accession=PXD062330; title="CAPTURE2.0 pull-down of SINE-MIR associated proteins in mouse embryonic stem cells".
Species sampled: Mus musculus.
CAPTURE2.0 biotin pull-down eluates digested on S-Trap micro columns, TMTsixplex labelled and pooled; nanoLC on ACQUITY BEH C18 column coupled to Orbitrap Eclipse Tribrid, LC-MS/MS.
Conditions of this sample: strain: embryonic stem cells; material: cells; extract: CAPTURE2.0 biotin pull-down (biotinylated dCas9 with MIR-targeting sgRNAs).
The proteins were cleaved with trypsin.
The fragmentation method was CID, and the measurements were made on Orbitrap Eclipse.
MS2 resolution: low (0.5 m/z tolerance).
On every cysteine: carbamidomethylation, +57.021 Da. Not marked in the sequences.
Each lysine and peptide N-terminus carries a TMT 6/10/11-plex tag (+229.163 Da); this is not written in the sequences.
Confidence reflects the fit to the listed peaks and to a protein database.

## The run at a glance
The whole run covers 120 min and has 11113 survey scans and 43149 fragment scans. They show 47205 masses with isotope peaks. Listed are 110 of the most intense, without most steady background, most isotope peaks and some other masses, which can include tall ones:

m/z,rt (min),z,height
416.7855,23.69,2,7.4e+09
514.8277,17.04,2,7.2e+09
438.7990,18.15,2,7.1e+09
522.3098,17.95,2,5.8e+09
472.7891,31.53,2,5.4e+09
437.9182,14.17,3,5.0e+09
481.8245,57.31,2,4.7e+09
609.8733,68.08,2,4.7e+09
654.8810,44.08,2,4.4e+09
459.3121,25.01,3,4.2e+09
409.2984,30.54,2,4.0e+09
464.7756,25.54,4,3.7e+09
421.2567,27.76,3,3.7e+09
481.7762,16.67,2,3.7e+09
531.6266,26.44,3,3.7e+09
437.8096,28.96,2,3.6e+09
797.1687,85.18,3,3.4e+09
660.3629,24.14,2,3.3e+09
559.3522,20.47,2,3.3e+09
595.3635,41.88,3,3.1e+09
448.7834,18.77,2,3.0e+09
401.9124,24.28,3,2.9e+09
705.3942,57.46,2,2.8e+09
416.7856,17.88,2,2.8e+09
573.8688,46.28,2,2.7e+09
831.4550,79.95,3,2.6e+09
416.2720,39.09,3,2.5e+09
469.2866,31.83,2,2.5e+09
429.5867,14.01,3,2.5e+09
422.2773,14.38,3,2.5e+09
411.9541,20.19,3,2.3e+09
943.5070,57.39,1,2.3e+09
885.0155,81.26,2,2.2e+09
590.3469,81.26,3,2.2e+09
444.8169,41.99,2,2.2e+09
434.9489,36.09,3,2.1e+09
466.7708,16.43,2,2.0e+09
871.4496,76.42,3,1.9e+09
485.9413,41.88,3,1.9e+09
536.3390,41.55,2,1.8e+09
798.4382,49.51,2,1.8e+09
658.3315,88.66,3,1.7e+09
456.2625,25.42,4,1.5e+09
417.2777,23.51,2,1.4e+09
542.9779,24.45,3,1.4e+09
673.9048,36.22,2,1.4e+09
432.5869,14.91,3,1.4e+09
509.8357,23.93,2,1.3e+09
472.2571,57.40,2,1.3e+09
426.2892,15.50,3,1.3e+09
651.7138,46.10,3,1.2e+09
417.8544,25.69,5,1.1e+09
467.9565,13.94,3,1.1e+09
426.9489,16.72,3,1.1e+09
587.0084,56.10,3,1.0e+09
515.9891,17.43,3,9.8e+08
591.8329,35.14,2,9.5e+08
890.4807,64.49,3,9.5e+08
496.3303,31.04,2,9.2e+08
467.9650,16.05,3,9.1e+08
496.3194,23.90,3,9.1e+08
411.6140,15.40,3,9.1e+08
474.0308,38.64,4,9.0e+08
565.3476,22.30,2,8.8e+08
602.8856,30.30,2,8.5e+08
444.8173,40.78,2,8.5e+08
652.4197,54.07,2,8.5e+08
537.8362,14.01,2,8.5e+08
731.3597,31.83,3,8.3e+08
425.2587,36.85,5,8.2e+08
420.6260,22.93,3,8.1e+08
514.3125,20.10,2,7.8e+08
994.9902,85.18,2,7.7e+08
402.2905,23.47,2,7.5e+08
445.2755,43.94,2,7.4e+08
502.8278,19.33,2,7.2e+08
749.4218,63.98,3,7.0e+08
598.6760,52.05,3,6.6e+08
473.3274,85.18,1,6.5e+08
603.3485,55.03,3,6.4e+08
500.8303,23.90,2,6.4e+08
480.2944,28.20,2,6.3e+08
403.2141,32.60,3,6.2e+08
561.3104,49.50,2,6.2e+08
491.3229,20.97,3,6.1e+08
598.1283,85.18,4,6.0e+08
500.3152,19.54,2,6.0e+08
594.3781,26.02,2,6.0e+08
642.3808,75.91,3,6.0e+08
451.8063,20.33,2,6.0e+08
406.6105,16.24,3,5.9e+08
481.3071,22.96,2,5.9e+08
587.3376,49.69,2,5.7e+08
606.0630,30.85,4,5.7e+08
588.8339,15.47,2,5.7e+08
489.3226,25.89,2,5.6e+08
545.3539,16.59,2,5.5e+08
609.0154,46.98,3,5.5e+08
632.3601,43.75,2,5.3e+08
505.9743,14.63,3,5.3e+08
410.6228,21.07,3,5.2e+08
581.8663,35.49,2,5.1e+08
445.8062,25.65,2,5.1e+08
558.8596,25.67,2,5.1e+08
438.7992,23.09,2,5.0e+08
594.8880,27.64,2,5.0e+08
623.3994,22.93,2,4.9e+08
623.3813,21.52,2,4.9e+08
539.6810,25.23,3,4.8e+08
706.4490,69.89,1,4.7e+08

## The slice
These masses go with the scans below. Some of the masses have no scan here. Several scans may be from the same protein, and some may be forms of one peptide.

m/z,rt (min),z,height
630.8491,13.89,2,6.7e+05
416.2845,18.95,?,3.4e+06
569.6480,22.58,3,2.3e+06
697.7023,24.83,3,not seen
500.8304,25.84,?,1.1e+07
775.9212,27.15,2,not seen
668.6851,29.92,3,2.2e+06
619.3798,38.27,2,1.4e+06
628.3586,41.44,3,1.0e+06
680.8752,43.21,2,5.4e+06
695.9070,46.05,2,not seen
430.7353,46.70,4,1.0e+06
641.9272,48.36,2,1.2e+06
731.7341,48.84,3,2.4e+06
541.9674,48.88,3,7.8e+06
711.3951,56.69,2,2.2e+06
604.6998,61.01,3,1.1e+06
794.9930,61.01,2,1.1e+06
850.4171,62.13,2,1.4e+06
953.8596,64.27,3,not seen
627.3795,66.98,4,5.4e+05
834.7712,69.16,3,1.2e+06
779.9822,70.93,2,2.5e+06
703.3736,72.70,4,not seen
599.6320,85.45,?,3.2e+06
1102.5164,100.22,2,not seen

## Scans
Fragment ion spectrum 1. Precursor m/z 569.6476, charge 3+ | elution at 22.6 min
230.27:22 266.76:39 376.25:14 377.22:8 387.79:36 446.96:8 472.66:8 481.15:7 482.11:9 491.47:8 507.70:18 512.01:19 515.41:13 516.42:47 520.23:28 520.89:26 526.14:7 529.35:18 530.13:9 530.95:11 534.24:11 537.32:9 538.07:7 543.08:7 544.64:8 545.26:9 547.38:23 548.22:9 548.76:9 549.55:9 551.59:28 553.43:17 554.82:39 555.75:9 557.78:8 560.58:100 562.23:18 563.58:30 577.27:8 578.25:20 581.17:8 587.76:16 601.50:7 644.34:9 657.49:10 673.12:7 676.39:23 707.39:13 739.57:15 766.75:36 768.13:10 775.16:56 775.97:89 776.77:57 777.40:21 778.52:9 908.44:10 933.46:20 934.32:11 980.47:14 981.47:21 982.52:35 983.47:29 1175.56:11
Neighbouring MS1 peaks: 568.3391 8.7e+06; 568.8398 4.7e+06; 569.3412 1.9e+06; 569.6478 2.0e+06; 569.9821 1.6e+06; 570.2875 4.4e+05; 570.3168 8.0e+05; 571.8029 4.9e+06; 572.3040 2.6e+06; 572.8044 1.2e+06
Putative peptide: STEEQEIEKR
Match confidence: highly likely
Other contenders: n/a
Fragment matches: 266.76 y_2^2+ +KR, 516.42 y_6^2+, 581.17 y_7^2+ +E, 547.38 b_3 +STE, 676.39 b_4 +E, 933.46 b_6 +QE, 1175.56 b_8 +IE, 766.75 b_9^2+ +K, 644.34 y_3-NH3, 529.35 b_3-H2O, 387.79 y_7^3+ or y_4^2+, 548.22 b_3 isotope, 934.32 b_6 isotope

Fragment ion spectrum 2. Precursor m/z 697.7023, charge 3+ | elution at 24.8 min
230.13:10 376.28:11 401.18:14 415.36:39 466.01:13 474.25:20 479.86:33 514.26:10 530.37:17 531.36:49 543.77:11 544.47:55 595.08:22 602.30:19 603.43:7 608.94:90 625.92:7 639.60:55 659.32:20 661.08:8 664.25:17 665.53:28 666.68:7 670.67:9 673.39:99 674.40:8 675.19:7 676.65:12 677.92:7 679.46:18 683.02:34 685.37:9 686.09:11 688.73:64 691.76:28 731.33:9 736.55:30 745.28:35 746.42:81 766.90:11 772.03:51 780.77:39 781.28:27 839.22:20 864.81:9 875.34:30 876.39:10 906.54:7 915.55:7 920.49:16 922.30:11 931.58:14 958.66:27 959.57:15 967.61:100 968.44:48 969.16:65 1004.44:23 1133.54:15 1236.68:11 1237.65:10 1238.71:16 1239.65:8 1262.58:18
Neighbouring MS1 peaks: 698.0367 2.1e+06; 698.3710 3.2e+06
Putative peptide: KLEEEEEGSAPATSR
Match confidence: almost certain
Other contenders: n/a
Fragment matches: 531.36 y_5, 602.30 y_6 +A, 746.42 y_8 +GS, 875.34 y_9 +E, 1004.44 y_10 +E, 1133.54 y_11 +E, 1262.58 y_12 +E, 415.36 b_3^2+ +KLE, 958.66 b_4 +E, 479.86 b_4^2+, 544.47 b_5^2+ +E, 608.94 b_6^2+ +E, 673.39 b_7^2+ +E, 745.28 b_9^2+ +GS, 780.77 b_10^2+ +A, 915.55 b_13^2+ +PAT, 514.26 y_5-NH3, 736.55 b_9-H2O^2+, 772.03 b_10-H2O^2+, 906.54 b_13-H2O^2+, 691.76 prec-H2O^3+, 603.43 y_6 isotope, 876.39 y_9 isotope, 959.57 b_4 isotope

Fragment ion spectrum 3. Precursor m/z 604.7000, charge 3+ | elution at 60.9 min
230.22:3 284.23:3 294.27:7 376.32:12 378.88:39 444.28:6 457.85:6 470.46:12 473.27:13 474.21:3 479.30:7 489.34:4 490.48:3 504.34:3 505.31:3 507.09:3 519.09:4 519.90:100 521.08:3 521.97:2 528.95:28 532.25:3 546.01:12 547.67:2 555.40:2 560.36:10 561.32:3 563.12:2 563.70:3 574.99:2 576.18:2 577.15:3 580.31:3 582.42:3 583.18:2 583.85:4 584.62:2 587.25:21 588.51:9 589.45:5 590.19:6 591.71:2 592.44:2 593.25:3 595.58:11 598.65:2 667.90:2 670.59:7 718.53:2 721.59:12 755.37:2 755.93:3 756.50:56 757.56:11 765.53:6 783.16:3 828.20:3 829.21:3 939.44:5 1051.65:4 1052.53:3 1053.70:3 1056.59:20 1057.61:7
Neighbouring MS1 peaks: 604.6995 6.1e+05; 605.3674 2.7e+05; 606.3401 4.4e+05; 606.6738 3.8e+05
Putative peptide: SSELPLTVPVSPK
Match confidence: almost certain
Other contenders: n/a
Fragment matches: 376.32 y_1 +K, 473.27 y_2 +P, 560.36 y_3 +S, 756.50 y_5 +PV, 378.88 y_5^2+, 583.85 y_9^2+, 1056.59 b_8, 528.95 b_8^2+, 519.90 b_8-H2O^2+, 470.46 b_7-H2O^2+ or y_7-NH3^2+, 474.21 y_2 isotope, 561.32 y_3 isotope, 757.56 y_5 isotope, 1057.61 b_8 isotope

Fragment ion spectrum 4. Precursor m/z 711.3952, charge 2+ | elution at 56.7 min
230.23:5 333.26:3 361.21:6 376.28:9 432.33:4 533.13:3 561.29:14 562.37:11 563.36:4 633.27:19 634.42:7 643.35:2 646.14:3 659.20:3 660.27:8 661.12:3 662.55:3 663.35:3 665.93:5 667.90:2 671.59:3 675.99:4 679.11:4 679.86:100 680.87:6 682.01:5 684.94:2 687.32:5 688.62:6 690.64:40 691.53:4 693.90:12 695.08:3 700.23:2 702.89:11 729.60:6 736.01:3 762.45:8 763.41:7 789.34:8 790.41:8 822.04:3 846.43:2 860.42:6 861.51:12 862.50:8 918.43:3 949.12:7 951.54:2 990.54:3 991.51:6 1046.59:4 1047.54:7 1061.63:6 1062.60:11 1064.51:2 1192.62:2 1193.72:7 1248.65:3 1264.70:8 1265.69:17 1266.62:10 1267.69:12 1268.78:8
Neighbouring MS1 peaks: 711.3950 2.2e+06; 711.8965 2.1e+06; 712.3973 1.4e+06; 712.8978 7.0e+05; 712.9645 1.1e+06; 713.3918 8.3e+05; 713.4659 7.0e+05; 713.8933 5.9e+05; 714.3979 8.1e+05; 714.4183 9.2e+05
Putative peptide: MAEVEAWK
Match confidence: almost certain
Other contenders: n/a
Fragment matches: 376.28 y_1 +K, 562.37 y_2 +W, 633.27 y_3 +A, 762.45 y_4 +E, 861.51 y_5 +V, 990.54 y_6 +E, 1061.63 y_7 +A, 361.21 b_1 +M, 432.33 b_2 +A, 561.29 b_3 +E, 660.27 b_4 +V, 789.34 b_5 +E, 860.42 b_6 +A, 1046.59 b_7 +W, 333.26 a_1, 563.36 y_2 isotope, 634.42 y_3 isotope, 661.12 b_4 isotope, 862.50 y_5 isotope

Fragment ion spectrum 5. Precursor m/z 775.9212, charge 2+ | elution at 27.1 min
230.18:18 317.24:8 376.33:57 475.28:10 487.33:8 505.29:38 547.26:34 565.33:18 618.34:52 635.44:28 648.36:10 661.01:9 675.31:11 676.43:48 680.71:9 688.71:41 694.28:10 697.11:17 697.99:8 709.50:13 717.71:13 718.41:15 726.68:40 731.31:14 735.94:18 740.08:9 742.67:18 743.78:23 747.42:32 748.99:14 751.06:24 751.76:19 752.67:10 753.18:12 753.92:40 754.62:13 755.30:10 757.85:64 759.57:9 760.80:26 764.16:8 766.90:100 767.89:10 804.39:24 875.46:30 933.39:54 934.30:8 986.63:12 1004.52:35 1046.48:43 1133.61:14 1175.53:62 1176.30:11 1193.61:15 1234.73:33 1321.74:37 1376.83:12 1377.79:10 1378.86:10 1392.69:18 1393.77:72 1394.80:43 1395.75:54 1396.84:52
Compared with scan 1, this peptide measures about 156.09 Da lighter. The peaks in common include that scan's b_3, b_4, b_6 and b_8.
Putative peptide: STEEQEIEK
Match confidence: almost certain
Other contenders: n/a
Fragment matches: 376.33 y_1 +K, 505.29 y_2 +E, 618.34 y_3 +I, 747.42 y_4 +E, 875.46 y_5 +Q, 1004.52 y_6 +E, 1133.61 y_7 +E, 1234.73 y_8 +T, 317.24 b_1 +S, 547.26 b_3 +TE, 676.43 b_4 +E, 804.39 b_5 +Q, 933.39 b_6 +E, 1046.48 b_7 +I, 1175.53 b_8 +E, 487.33 y_2-H2O, 648.36 a_4, 766.90 prec-H2O^2+, 934.30 b_6 isotope

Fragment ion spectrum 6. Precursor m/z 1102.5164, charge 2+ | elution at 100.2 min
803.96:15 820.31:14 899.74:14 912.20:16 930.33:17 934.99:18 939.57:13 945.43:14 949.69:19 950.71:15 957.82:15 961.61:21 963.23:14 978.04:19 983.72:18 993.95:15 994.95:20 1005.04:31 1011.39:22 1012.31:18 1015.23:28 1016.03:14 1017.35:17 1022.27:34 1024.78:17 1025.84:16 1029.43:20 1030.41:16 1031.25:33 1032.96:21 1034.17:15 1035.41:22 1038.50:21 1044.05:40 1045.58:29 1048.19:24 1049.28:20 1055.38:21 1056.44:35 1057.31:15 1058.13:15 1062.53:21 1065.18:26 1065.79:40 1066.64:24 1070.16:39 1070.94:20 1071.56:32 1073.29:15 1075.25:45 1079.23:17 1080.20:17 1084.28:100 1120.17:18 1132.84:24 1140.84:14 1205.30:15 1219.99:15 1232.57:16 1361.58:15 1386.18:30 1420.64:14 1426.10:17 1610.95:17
Putative peptide: unidentified

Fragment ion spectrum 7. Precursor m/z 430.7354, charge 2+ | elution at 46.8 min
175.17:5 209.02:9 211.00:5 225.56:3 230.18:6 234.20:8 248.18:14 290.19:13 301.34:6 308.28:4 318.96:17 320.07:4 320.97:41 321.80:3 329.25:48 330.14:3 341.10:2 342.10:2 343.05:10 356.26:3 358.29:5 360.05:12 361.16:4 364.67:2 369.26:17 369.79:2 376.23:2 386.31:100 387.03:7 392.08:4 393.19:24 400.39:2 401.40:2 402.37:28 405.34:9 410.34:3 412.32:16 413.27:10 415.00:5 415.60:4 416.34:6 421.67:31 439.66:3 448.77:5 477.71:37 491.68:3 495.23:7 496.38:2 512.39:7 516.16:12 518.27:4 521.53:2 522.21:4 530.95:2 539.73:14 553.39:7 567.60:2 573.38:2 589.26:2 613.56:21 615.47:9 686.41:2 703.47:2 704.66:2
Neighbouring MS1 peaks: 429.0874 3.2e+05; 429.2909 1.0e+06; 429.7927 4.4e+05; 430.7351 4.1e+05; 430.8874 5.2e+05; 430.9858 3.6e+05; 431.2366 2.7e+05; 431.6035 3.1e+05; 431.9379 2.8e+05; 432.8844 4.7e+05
Putative peptide: no peptide assigned

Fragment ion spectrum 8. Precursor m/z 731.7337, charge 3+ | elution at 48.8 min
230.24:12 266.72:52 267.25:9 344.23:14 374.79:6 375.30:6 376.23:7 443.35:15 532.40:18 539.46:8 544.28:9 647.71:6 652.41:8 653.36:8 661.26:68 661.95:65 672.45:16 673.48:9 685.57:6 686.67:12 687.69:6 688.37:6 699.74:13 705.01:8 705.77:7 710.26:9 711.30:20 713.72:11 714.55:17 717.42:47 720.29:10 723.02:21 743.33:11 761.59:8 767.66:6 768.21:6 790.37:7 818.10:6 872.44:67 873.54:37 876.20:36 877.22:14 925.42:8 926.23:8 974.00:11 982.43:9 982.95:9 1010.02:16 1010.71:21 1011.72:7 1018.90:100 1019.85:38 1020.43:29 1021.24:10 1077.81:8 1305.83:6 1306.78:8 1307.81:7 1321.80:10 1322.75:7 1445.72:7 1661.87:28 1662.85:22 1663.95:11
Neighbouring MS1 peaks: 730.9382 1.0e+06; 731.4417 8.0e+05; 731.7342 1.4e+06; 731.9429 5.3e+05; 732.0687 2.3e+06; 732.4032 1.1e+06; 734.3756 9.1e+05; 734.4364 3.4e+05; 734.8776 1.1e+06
Putative peptide: NVTQAEPFSLETDKR
Match confidence: almost certain
Other contenders: n/a
Fragment matches: 532.40 y_2 +KR, 266.72 y_2^2+, 374.79 y_4^2+ +TD, 539.46 y_7^2+ +SLE, 1321.80 y_9 +PF, 661.26 y_9^2+, 761.59 y_11^2+ +AE, 876.20 y_13^2+ +TQ, 925.42 y_14^2+ +V, 344.23 b_1 +N, 443.35 b_2 +V, 544.28 b_3 +T, 672.45 b_4 +Q, 743.33 b_5 +A, 872.44 b_6 +E, 1445.72 b_11, 1661.87 b_13 +TD, 1010.02 b_14^2+ +K, 652.41 y_9-H2O^2+, 714.55 b_11-H2O^2+, 673.48 b_4 isotope, 873.54 b_6 isotope, 1322.75 y_9 isotope, 1662.85 b_13 isotope

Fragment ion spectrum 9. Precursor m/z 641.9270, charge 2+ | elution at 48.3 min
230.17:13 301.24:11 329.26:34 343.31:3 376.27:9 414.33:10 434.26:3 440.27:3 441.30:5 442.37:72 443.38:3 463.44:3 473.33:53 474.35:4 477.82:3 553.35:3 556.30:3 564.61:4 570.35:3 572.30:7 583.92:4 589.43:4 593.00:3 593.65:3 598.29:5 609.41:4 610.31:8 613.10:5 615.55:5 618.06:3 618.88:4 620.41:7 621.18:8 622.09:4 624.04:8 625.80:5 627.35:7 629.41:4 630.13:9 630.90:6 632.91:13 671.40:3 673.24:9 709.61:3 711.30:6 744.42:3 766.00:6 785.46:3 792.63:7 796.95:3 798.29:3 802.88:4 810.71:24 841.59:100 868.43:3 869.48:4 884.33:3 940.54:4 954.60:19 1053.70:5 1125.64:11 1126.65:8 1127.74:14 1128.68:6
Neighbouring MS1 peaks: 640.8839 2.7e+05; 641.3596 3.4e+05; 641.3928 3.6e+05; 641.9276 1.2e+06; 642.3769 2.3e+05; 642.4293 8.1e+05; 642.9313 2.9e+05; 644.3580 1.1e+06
Putative peptide: VIPATVPK
Match confidence: almost certain
Other contenders: n/a
Fragment matches: 376.27 y_1 +K, 473.33 y_2 +P, 572.30 y_3 +V, 673.24 y_4 +T, 744.42 y_5 +A, 841.59 y_6 +P, 954.60 y_7 +I, 329.26 b_1 +V, 442.37 b_2 +I, 610.31 b_4 +PA, 810.71 b_6 +TV, 792.63 b_6-H2O, 301.24 a_1, 414.33 a_2, 632.91 prec-H2O^2+, 443.38 b_2 isotope, 474.35 y_2 isotope

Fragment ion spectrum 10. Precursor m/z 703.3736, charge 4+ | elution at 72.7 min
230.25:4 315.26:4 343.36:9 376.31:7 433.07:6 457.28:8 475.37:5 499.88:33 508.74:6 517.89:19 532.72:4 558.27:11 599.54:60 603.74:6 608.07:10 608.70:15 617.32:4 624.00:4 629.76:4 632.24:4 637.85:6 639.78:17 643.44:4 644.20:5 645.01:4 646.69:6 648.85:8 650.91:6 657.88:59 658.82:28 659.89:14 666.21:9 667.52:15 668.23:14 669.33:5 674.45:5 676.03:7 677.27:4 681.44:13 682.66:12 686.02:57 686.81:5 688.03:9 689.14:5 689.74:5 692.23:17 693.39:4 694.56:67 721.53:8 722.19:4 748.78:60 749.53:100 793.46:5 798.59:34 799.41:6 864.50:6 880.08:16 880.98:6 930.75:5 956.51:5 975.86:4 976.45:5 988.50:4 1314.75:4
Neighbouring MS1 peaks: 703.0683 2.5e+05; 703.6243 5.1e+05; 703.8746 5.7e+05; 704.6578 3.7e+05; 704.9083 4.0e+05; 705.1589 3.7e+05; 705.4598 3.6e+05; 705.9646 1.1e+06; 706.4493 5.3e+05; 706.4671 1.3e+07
Putative peptide: TFDEAASTYVPIAQQVEAFHK
Match confidence: almost certain
Other contenders: n/a
Fragment matches: 376.31 y_1 +K, 748.78 y_11^2+, 499.88 y_11^3+, 880.08 y_13^2+ +YV, 930.75 y_14^2+ +T, 722.19 b_4, 793.46 b_5 +A, 864.50 b_6 +A, 1314.75 b_10, 657.88 b_10^2+, 643.44 y_3-NH3, 667.52 y_16-H2O^3+, 648.85 b_10-H2O^2+, 608.70 y_8^2+ or b_9^2+, 798.59 y_12^2+ or b_13^2+

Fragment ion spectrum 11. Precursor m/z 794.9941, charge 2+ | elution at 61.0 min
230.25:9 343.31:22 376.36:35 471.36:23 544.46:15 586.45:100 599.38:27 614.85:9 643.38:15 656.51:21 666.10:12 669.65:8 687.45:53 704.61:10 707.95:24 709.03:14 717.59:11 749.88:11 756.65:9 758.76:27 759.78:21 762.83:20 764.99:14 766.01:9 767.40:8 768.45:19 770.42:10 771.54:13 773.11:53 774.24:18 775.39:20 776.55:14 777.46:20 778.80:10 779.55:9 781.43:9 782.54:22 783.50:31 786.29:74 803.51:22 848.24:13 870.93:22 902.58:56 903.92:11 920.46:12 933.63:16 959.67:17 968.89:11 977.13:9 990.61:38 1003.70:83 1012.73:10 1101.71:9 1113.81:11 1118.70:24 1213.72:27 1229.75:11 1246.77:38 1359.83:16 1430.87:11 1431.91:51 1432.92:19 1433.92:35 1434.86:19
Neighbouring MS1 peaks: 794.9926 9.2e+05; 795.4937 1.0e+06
Putative peptide: LQQGFVTPLK
Match confidence: almost certain
Other contenders: n/a
Fragment matches: 376.36 y_1 +K, 586.45 y_3 +PL, 687.45 y_4 +T, 933.63 y_6 +FV, 990.61 y_7 +G, 1118.70 y_8 +Q, 1246.77 y_9 +Q, 343.31 b_1 +L, 471.36 b_2 +Q, 599.38 b_3 +Q, 656.51 b_4 +G, 803.51 b_5 +F, 902.58 b_6 +V, 1003.70 b_7 +T, 1213.72 b_9 +PL, 1101.71 y_8-NH3, 1229.75 y_9-NH3, 786.29 prec-H2O^2+

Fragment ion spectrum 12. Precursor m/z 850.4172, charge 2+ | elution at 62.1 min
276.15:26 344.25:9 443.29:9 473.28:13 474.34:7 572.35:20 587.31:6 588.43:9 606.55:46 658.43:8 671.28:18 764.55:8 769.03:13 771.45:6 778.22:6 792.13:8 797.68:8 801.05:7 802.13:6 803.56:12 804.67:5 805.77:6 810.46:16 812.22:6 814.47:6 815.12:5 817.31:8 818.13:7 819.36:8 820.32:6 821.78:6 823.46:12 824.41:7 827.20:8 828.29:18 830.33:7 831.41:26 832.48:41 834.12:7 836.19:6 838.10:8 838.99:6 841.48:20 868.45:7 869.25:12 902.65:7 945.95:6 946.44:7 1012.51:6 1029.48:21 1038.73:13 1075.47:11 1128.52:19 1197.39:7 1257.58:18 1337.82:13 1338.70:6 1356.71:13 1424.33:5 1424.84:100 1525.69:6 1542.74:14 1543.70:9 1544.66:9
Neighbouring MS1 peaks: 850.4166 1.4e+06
Putative peptide: NVEVCPFSFDTR
Match confidence: almost certain
Other contenders: n/a
Fragment matches: 276.15 y_2 +TR, 1029.48 y_8, 1128.52 y_9 +V, 1257.58 y_10 +E, 1356.71 y_11 +V, 344.25 b_1 +N, 443.29 b_2 +V, 572.35 b_3 +E, 671.28 b_4 +V, 831.41 b_5 +C, 1075.47 b_7 +PF, 1424.84 b_10 +SFD, 1525.69 b_11 +T, 1012.51 y_8-NH3, 814.47 b_5-NH3, 803.56 a_5, 841.48 prec-H2O^2+

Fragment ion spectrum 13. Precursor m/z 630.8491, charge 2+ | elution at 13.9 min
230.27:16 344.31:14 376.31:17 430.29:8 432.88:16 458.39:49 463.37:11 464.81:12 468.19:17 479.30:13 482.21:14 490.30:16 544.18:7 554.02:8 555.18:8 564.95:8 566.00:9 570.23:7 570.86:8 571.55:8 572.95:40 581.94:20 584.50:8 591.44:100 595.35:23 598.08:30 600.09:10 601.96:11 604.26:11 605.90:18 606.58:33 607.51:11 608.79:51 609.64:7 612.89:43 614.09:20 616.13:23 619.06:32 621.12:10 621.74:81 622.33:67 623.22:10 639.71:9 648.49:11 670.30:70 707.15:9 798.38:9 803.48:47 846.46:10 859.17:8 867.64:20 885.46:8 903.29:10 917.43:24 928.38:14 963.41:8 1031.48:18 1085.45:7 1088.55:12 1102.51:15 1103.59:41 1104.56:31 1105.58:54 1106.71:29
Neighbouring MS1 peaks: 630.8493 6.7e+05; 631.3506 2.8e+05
Putative peptide: NNPDQSK
Match confidence: highly likely
Other contenders: n/a
Fragment matches: 376.31 y_1 +K, 463.37 y_2 +S, 591.44 y_3 +Q, 803.48 y_5 +PD, 917.43 y_6 +N, 344.31 b_1 +N, 458.39 b_2 +N, 670.30 b_4 +PD, 798.38 b_5 +Q, 885.46 b_6 +S, 430.29 a_2, 621.74 prec-H2O^2+

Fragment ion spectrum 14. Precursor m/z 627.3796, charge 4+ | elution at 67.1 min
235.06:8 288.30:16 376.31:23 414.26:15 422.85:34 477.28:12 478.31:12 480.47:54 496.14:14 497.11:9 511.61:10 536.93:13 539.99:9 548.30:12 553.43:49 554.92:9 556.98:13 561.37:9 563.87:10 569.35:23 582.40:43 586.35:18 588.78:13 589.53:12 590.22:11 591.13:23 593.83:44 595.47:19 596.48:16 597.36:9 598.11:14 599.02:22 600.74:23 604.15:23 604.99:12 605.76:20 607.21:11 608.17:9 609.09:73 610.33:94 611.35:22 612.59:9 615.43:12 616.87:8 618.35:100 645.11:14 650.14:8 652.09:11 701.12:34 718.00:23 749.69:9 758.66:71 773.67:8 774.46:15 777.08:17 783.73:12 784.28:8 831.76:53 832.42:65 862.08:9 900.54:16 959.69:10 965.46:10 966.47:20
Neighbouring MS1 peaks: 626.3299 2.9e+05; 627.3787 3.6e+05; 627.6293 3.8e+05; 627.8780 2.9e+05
Putative peptide: ALPVPHFDTINLPEKK
Match confidence: almost certain
Other contenders: n/a
Fragment matches: 376.31 y_1 +K, 959.69 y_4 +PEK, 480.47 y_4^2+, 593.83 y_6^2+ +NL, 701.12 y_8^2+ +TI, 758.66 y_9^2+ +D, 832.42 y_10^2+ +F, 900.54 y_11^2+ +H, 414.26 b_2 +AL, 610.33 b_4 +PV, 422.85 b_6^2+ +PH, 718.00 b_11^2+, 774.46 b_12^2+ +L, 611.35 b_4 isotope

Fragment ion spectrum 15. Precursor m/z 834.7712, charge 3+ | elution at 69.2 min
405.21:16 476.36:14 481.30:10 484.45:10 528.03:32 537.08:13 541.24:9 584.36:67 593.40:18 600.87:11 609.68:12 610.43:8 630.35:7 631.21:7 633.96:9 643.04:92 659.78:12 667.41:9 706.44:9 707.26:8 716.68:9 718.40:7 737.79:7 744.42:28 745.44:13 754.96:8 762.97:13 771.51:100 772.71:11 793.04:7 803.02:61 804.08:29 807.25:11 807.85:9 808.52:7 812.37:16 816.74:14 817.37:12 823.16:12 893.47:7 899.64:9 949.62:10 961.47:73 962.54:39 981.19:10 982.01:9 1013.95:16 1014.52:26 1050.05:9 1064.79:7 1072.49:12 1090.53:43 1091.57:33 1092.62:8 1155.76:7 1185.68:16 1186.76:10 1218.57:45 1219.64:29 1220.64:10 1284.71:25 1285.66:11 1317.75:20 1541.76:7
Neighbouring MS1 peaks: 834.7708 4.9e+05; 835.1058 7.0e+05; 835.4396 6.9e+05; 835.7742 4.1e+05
Putative peptide: SLAENPSGSLVQEPFQLATER
Match confidence: highly likely
Other contenders: n/a
Fragment matches: 405.21 y_3 +TER, 476.36 y_4 +A, 961.47 y_8, 481.30 y_8^2+, 1090.53 y_9 +E, 1218.57 y_10 +Q, 609.68 y_10^2+, 1317.75 y_11 +V, 659.78 y_11^2+, 630.35 b_4, 744.42 b_5 +N, 1072.49 b_9, 1185.68 b_10 +L, 593.40 b_10^2+, 1284.71 b_11 +V, 643.04 b_11^2+, 1541.76 b_13 +QE, 771.51 b_13^2+, 893.47 b_15^2+ +PF, 1014.52 b_17^2+ +QL, 1050.05 b_18^2+ +A, 600.87 y_10-H2O^2+, 584.36 b_10-H2O^2+, 633.96 b_11-H2O^2+, 1155.76 b_20-H2O^2+, 745.44 b_5 isotope, 962.54 y_8 isotope, 1091.57 y_9 isotope, 1186.76 b_10 isotope, 1219.64 y_10 isotope, 1285.66 b_11 isotope

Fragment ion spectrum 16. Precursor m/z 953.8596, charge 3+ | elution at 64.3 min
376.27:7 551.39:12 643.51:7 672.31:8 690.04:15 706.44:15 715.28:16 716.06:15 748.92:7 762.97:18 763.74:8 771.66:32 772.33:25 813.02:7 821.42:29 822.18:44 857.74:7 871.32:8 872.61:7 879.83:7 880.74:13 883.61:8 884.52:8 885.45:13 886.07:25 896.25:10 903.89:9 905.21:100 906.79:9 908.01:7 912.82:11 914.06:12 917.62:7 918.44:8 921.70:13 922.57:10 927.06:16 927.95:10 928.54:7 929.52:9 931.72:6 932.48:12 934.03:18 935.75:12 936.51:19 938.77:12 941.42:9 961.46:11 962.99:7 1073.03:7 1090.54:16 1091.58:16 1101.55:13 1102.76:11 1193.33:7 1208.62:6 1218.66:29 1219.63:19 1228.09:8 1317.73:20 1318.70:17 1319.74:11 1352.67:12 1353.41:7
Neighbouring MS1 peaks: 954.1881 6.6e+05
Against scan 15, this peptide measures about 357.27 Da heavier. The peaks in common include that scan's y_8, y_9, y_10 and y_11. Moved by the same mass, divided by the ion's charge: scan 15's b_5 to 1101.55 (b_6 here), b_10^2+ to 771.66 (b_11^2+ here), b_11^2+ to 821.42 (b_12^2+ here).
Putative peptide: KSLAENPSGSLVQEPFQLATER
Match confidence: highly likely
Other contenders: n/a
Fragment matches: 961.46 y_8, 1090.54 y_9 +E, 1218.66 y_10 +Q, 1317.73 y_11 +V, 879.83 y_16^2+, 1101.55 b_6, 551.39 b_6^2+, 643.51 b_8^2+ +PS, 771.66 b_11^2+ +GSL, 821.42 b_12^2+ +V, 885.45 b_13^2+ +Q, 1228.09 b_19^2+, 762.97 b_11-H2O^2+, 1219.63 y_10 isotope, 1318.70 y_11 isotope

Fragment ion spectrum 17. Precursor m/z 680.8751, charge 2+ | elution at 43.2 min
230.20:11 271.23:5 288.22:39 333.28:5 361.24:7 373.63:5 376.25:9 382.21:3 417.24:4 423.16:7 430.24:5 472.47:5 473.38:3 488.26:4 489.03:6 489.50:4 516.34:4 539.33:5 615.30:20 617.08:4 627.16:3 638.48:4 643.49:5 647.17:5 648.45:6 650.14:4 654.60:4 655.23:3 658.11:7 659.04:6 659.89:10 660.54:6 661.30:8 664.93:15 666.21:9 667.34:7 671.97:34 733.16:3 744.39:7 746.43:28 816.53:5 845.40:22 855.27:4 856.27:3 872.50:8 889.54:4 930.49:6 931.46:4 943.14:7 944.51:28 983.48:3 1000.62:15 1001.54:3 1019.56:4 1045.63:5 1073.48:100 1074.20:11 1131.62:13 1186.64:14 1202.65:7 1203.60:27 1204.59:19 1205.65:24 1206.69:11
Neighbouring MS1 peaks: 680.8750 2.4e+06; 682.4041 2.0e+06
Putative peptide: MQQEVVELR
Match confidence: almost certain
Other contenders: n/a
Fragment matches: 288.22 y_2 +LR, 417.24 y_3 +E, 516.34 y_4 +V, 615.30 y_5 +V, 744.39 y_6 +E, 872.50 y_7 +Q, 1000.62 y_8 +Q, 361.24 b_1 +M, 746.43 b_4 +QQE, 845.40 b_5 +V, 944.51 b_6 +V, 1073.48 b_7 +E, 1186.64 b_8 +L, 271.23 y_2-NH3, 983.48 y_8-NH3, 333.28 a_1, 671.97 prec-H2O^2+, 1001.54 y_8 isotope

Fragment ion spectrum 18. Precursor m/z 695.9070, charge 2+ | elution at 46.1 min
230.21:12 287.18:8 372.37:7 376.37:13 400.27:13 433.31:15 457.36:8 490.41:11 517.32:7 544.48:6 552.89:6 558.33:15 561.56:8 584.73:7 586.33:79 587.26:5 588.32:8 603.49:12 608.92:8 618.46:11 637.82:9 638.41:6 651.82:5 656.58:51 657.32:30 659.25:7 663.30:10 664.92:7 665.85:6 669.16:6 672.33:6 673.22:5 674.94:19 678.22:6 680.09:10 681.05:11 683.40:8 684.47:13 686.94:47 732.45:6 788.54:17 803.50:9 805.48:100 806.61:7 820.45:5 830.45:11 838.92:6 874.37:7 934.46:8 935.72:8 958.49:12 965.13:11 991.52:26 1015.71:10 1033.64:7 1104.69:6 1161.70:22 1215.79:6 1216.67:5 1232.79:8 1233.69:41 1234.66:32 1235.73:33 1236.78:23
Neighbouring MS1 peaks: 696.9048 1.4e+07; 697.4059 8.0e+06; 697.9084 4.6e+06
Putative peptide: GIGEPFQGK
Match confidence: almost certain
Other contenders: n/a
Fragment matches: 376.37 y_1 +K, 433.31 y_2 +G, 805.48 y_5 +PFQ, 934.46 y_6 +E, 991.52 y_7 +G, 1104.69 y_8 +I, 552.89 y_8^2+, 287.18 b_1 +G, 400.27 b_2 +I, 457.36 b_3 +G, 586.33 b_4 +E, 683.40 b_5 +P, 830.45 b_6 +F, 958.49 b_7 +Q, 788.54 y_5-NH3, 372.37 a_2, 558.33 a_4, 686.94 prec-H2O^2+, 587.26 b_4 isotope, 806.61 y_5 isotope

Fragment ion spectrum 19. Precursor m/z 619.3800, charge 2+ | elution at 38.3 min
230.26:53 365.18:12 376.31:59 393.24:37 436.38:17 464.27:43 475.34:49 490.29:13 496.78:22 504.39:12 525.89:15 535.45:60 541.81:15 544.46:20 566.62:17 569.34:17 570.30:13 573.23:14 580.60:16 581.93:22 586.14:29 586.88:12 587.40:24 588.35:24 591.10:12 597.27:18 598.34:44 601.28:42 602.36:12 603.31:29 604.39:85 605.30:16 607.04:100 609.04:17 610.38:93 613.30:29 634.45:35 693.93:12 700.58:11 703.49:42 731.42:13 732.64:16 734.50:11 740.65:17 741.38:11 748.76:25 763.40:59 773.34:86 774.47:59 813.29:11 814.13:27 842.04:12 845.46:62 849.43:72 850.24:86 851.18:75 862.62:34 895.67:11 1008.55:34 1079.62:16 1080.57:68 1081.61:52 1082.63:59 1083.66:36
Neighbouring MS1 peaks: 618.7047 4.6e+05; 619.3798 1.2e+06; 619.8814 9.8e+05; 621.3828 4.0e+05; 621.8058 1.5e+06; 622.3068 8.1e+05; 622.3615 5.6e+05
Putative peptide: YAAVEVK
Match confidence: almost certain
Other contenders: n/a
Fragment matches: 376.31 y_1 +K, 475.34 y_2 +V, 604.39 y_3 +E, 703.49 y_4 +V, 774.47 y_5 +A, 845.46 y_6 +A, 393.24 b_1 +Y, 464.27 b_2 +A, 535.45 b_3 +A, 634.45 b_4 +V, 763.40 b_5 +E, 862.62 b_6 +V, 587.40 y_3-NH3, 365.18 a_1, 436.38 a_2, 610.38 prec-H2O^2+, 605.30 y_3 isotope

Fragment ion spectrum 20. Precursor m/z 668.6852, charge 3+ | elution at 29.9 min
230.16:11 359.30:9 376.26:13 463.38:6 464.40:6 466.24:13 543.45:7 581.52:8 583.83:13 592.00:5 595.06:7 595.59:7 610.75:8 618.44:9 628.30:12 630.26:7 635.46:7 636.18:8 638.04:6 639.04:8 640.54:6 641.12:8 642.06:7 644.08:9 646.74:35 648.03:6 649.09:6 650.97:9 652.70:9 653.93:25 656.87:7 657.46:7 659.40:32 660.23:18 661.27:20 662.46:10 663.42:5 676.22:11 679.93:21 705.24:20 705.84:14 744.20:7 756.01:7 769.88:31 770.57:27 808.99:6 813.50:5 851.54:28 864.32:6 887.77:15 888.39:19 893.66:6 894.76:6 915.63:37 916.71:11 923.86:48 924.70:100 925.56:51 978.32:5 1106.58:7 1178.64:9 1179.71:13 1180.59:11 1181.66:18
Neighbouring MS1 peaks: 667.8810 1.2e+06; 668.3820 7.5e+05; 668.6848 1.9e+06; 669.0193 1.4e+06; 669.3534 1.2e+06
Putative peptide: SVTEYKNEEYQR
Match confidence: almost certain
Other contenders: n/a
Fragment matches: 466.24 y_3 +YQR, 679.93 y_8^2+, 583.83 b_6^2+, 641.12 b_7^2+ +N, 705.24 b_8^2+ +E, 769.88 b_9^2+ +E, 851.54 b_10^2+ +Y, 915.63 b_11^2+ +Q, 1178.64 y_7-NH3, 628.30 b_4-H2O, 618.44 a_4

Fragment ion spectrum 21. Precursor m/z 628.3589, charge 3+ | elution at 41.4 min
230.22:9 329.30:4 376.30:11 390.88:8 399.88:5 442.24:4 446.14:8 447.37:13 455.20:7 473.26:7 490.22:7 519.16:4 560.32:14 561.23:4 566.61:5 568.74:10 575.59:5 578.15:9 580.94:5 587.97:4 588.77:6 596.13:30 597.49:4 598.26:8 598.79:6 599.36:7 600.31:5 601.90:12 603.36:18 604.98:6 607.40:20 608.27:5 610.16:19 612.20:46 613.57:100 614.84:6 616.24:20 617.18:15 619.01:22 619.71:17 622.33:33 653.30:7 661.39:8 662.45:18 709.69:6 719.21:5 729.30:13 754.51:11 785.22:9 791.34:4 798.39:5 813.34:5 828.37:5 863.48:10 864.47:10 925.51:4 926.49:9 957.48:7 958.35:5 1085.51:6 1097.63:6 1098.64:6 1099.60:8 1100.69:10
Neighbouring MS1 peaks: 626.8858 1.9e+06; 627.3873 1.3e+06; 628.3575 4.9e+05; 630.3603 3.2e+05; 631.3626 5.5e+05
Putative peptide: VGEVDVEQHTLAK
Match confidence: almost certain
Other contenders: n/a
Fragment matches: 376.30 y_1 +K, 447.37 y_2 +A, 560.32 y_3 +L, 661.39 y_4 +T, 798.39 y_5 +H, 926.49 y_6 +Q, 578.15 y_8^2+ +VE, 329.30 b_1 +V, 729.30 b_5, 828.37 b_6 +V, 957.48 b_7 +E, 1085.51 b_8 +Q, 612.20 b_9^2+ +H, 662.45 b_10^2+ +T, 754.51 b_12^2+ +LA, 568.74 y_8-H2O^2+, 653.30 b_10-H2O^2+, 622.33 prec-H2O^3+, 561.23 y_3 isotope, 958.35 b_7 isotope

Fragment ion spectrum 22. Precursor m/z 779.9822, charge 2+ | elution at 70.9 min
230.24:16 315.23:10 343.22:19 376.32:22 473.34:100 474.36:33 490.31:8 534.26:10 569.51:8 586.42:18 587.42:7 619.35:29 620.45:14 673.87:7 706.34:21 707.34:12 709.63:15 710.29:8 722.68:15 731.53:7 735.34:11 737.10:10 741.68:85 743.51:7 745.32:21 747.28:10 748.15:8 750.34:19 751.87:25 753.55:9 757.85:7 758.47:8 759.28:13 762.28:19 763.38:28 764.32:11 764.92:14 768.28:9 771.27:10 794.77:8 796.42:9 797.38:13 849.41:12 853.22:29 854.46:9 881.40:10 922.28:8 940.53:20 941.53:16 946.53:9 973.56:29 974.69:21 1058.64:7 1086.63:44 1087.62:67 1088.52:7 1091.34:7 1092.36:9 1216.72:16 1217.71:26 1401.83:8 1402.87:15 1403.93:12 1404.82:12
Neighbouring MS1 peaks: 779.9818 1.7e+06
Putative peptide: IFESGPILPK
Match confidence: almost certain
Other contenders: n/a
Fragment matches: 376.32 y_1 +K, 473.34 y_2 +P, 586.42 y_3 +L, 796.42 y_5 +PI, 940.53 y_7 +SG, 1216.72 y_9 +FE, 343.22 b_1 +I, 490.31 b_2 +F, 619.35 b_3 +E, 706.34 b_4 +S, 763.38 b_5 +G, 973.56 b_7 +PI, 1086.63 b_8 +L, 569.51 y_3-NH3, 745.32 b_5-H2O, 315.23 a_1, 1058.64 a_8, 771.27 prec-H2O^2+, 474.36 y_2 isotope, 587.42 y_3 isotope, 620.45 b_3 isotope, 707.34 b_4 isotope, 764.32 b_5 isotope, 974.69 b_7 isotope

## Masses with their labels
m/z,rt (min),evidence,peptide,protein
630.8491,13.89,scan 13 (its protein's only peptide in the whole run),NNPDQSK,Mphosph10 (rests on one peptide)
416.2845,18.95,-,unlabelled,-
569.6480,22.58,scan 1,STEEQEIEKR,Tpx2
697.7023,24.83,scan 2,KLEEEEEGSAPATSR,Tpx2
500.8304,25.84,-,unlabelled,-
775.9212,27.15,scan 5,STEEQEIEK,Tpx2
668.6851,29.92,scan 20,SVTEYKNEEYQR,Ythdc1
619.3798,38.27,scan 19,YAAVEVK,Tpx2
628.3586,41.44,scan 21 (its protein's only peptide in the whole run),VGEVDVEQHTLAK,Ccnb1 (rests on one peptide)
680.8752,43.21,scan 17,MQQEVVELR,Tpx2
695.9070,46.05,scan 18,GIGEPFQGK,Tpx2
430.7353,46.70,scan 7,unlabelled,-
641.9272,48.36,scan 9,VIPATVPK,Tpx2
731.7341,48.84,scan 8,NVTQAEPFSLETDKR,Tpx2
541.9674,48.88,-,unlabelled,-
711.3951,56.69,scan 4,MAEVEAWK,Tpx2
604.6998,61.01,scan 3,SSELPLTVPVSPK,Tpx2
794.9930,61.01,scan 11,LQQGFVTPLK,Tpx2
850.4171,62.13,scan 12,NVEVCPFSFDTR,Tpx2
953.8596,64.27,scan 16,KSLAENPSGSLVQEPFQLATER,Tpx2
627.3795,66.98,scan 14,ALPVPHFDTINLPEKK,Tpx2
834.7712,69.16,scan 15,SLAENPSGSLVQEPFQLATER,Tpx2
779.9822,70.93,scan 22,IFESGPILPK,Tpx2
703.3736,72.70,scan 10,TFDEAASTYVPIAQQVEAFHK,Tpx2
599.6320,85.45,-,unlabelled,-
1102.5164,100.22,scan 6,unlabelled,-

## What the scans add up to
- Scans 1, 2, 3, 4, 5, 8, 9, 10, 11, 12, 14, 15, 16, 17, 18, 19 and 22: 17 peptides of Targeting protein for Xklp2 (Tpx2, A2APB8). These scans cover residues 50-58, 66-75, 168-182, 211-220, 223-231, 318-338, 411-420, 478-485, 531-542, 567-582, 585-599, 644-665, 677-684 and 720-739 of its 745 residues.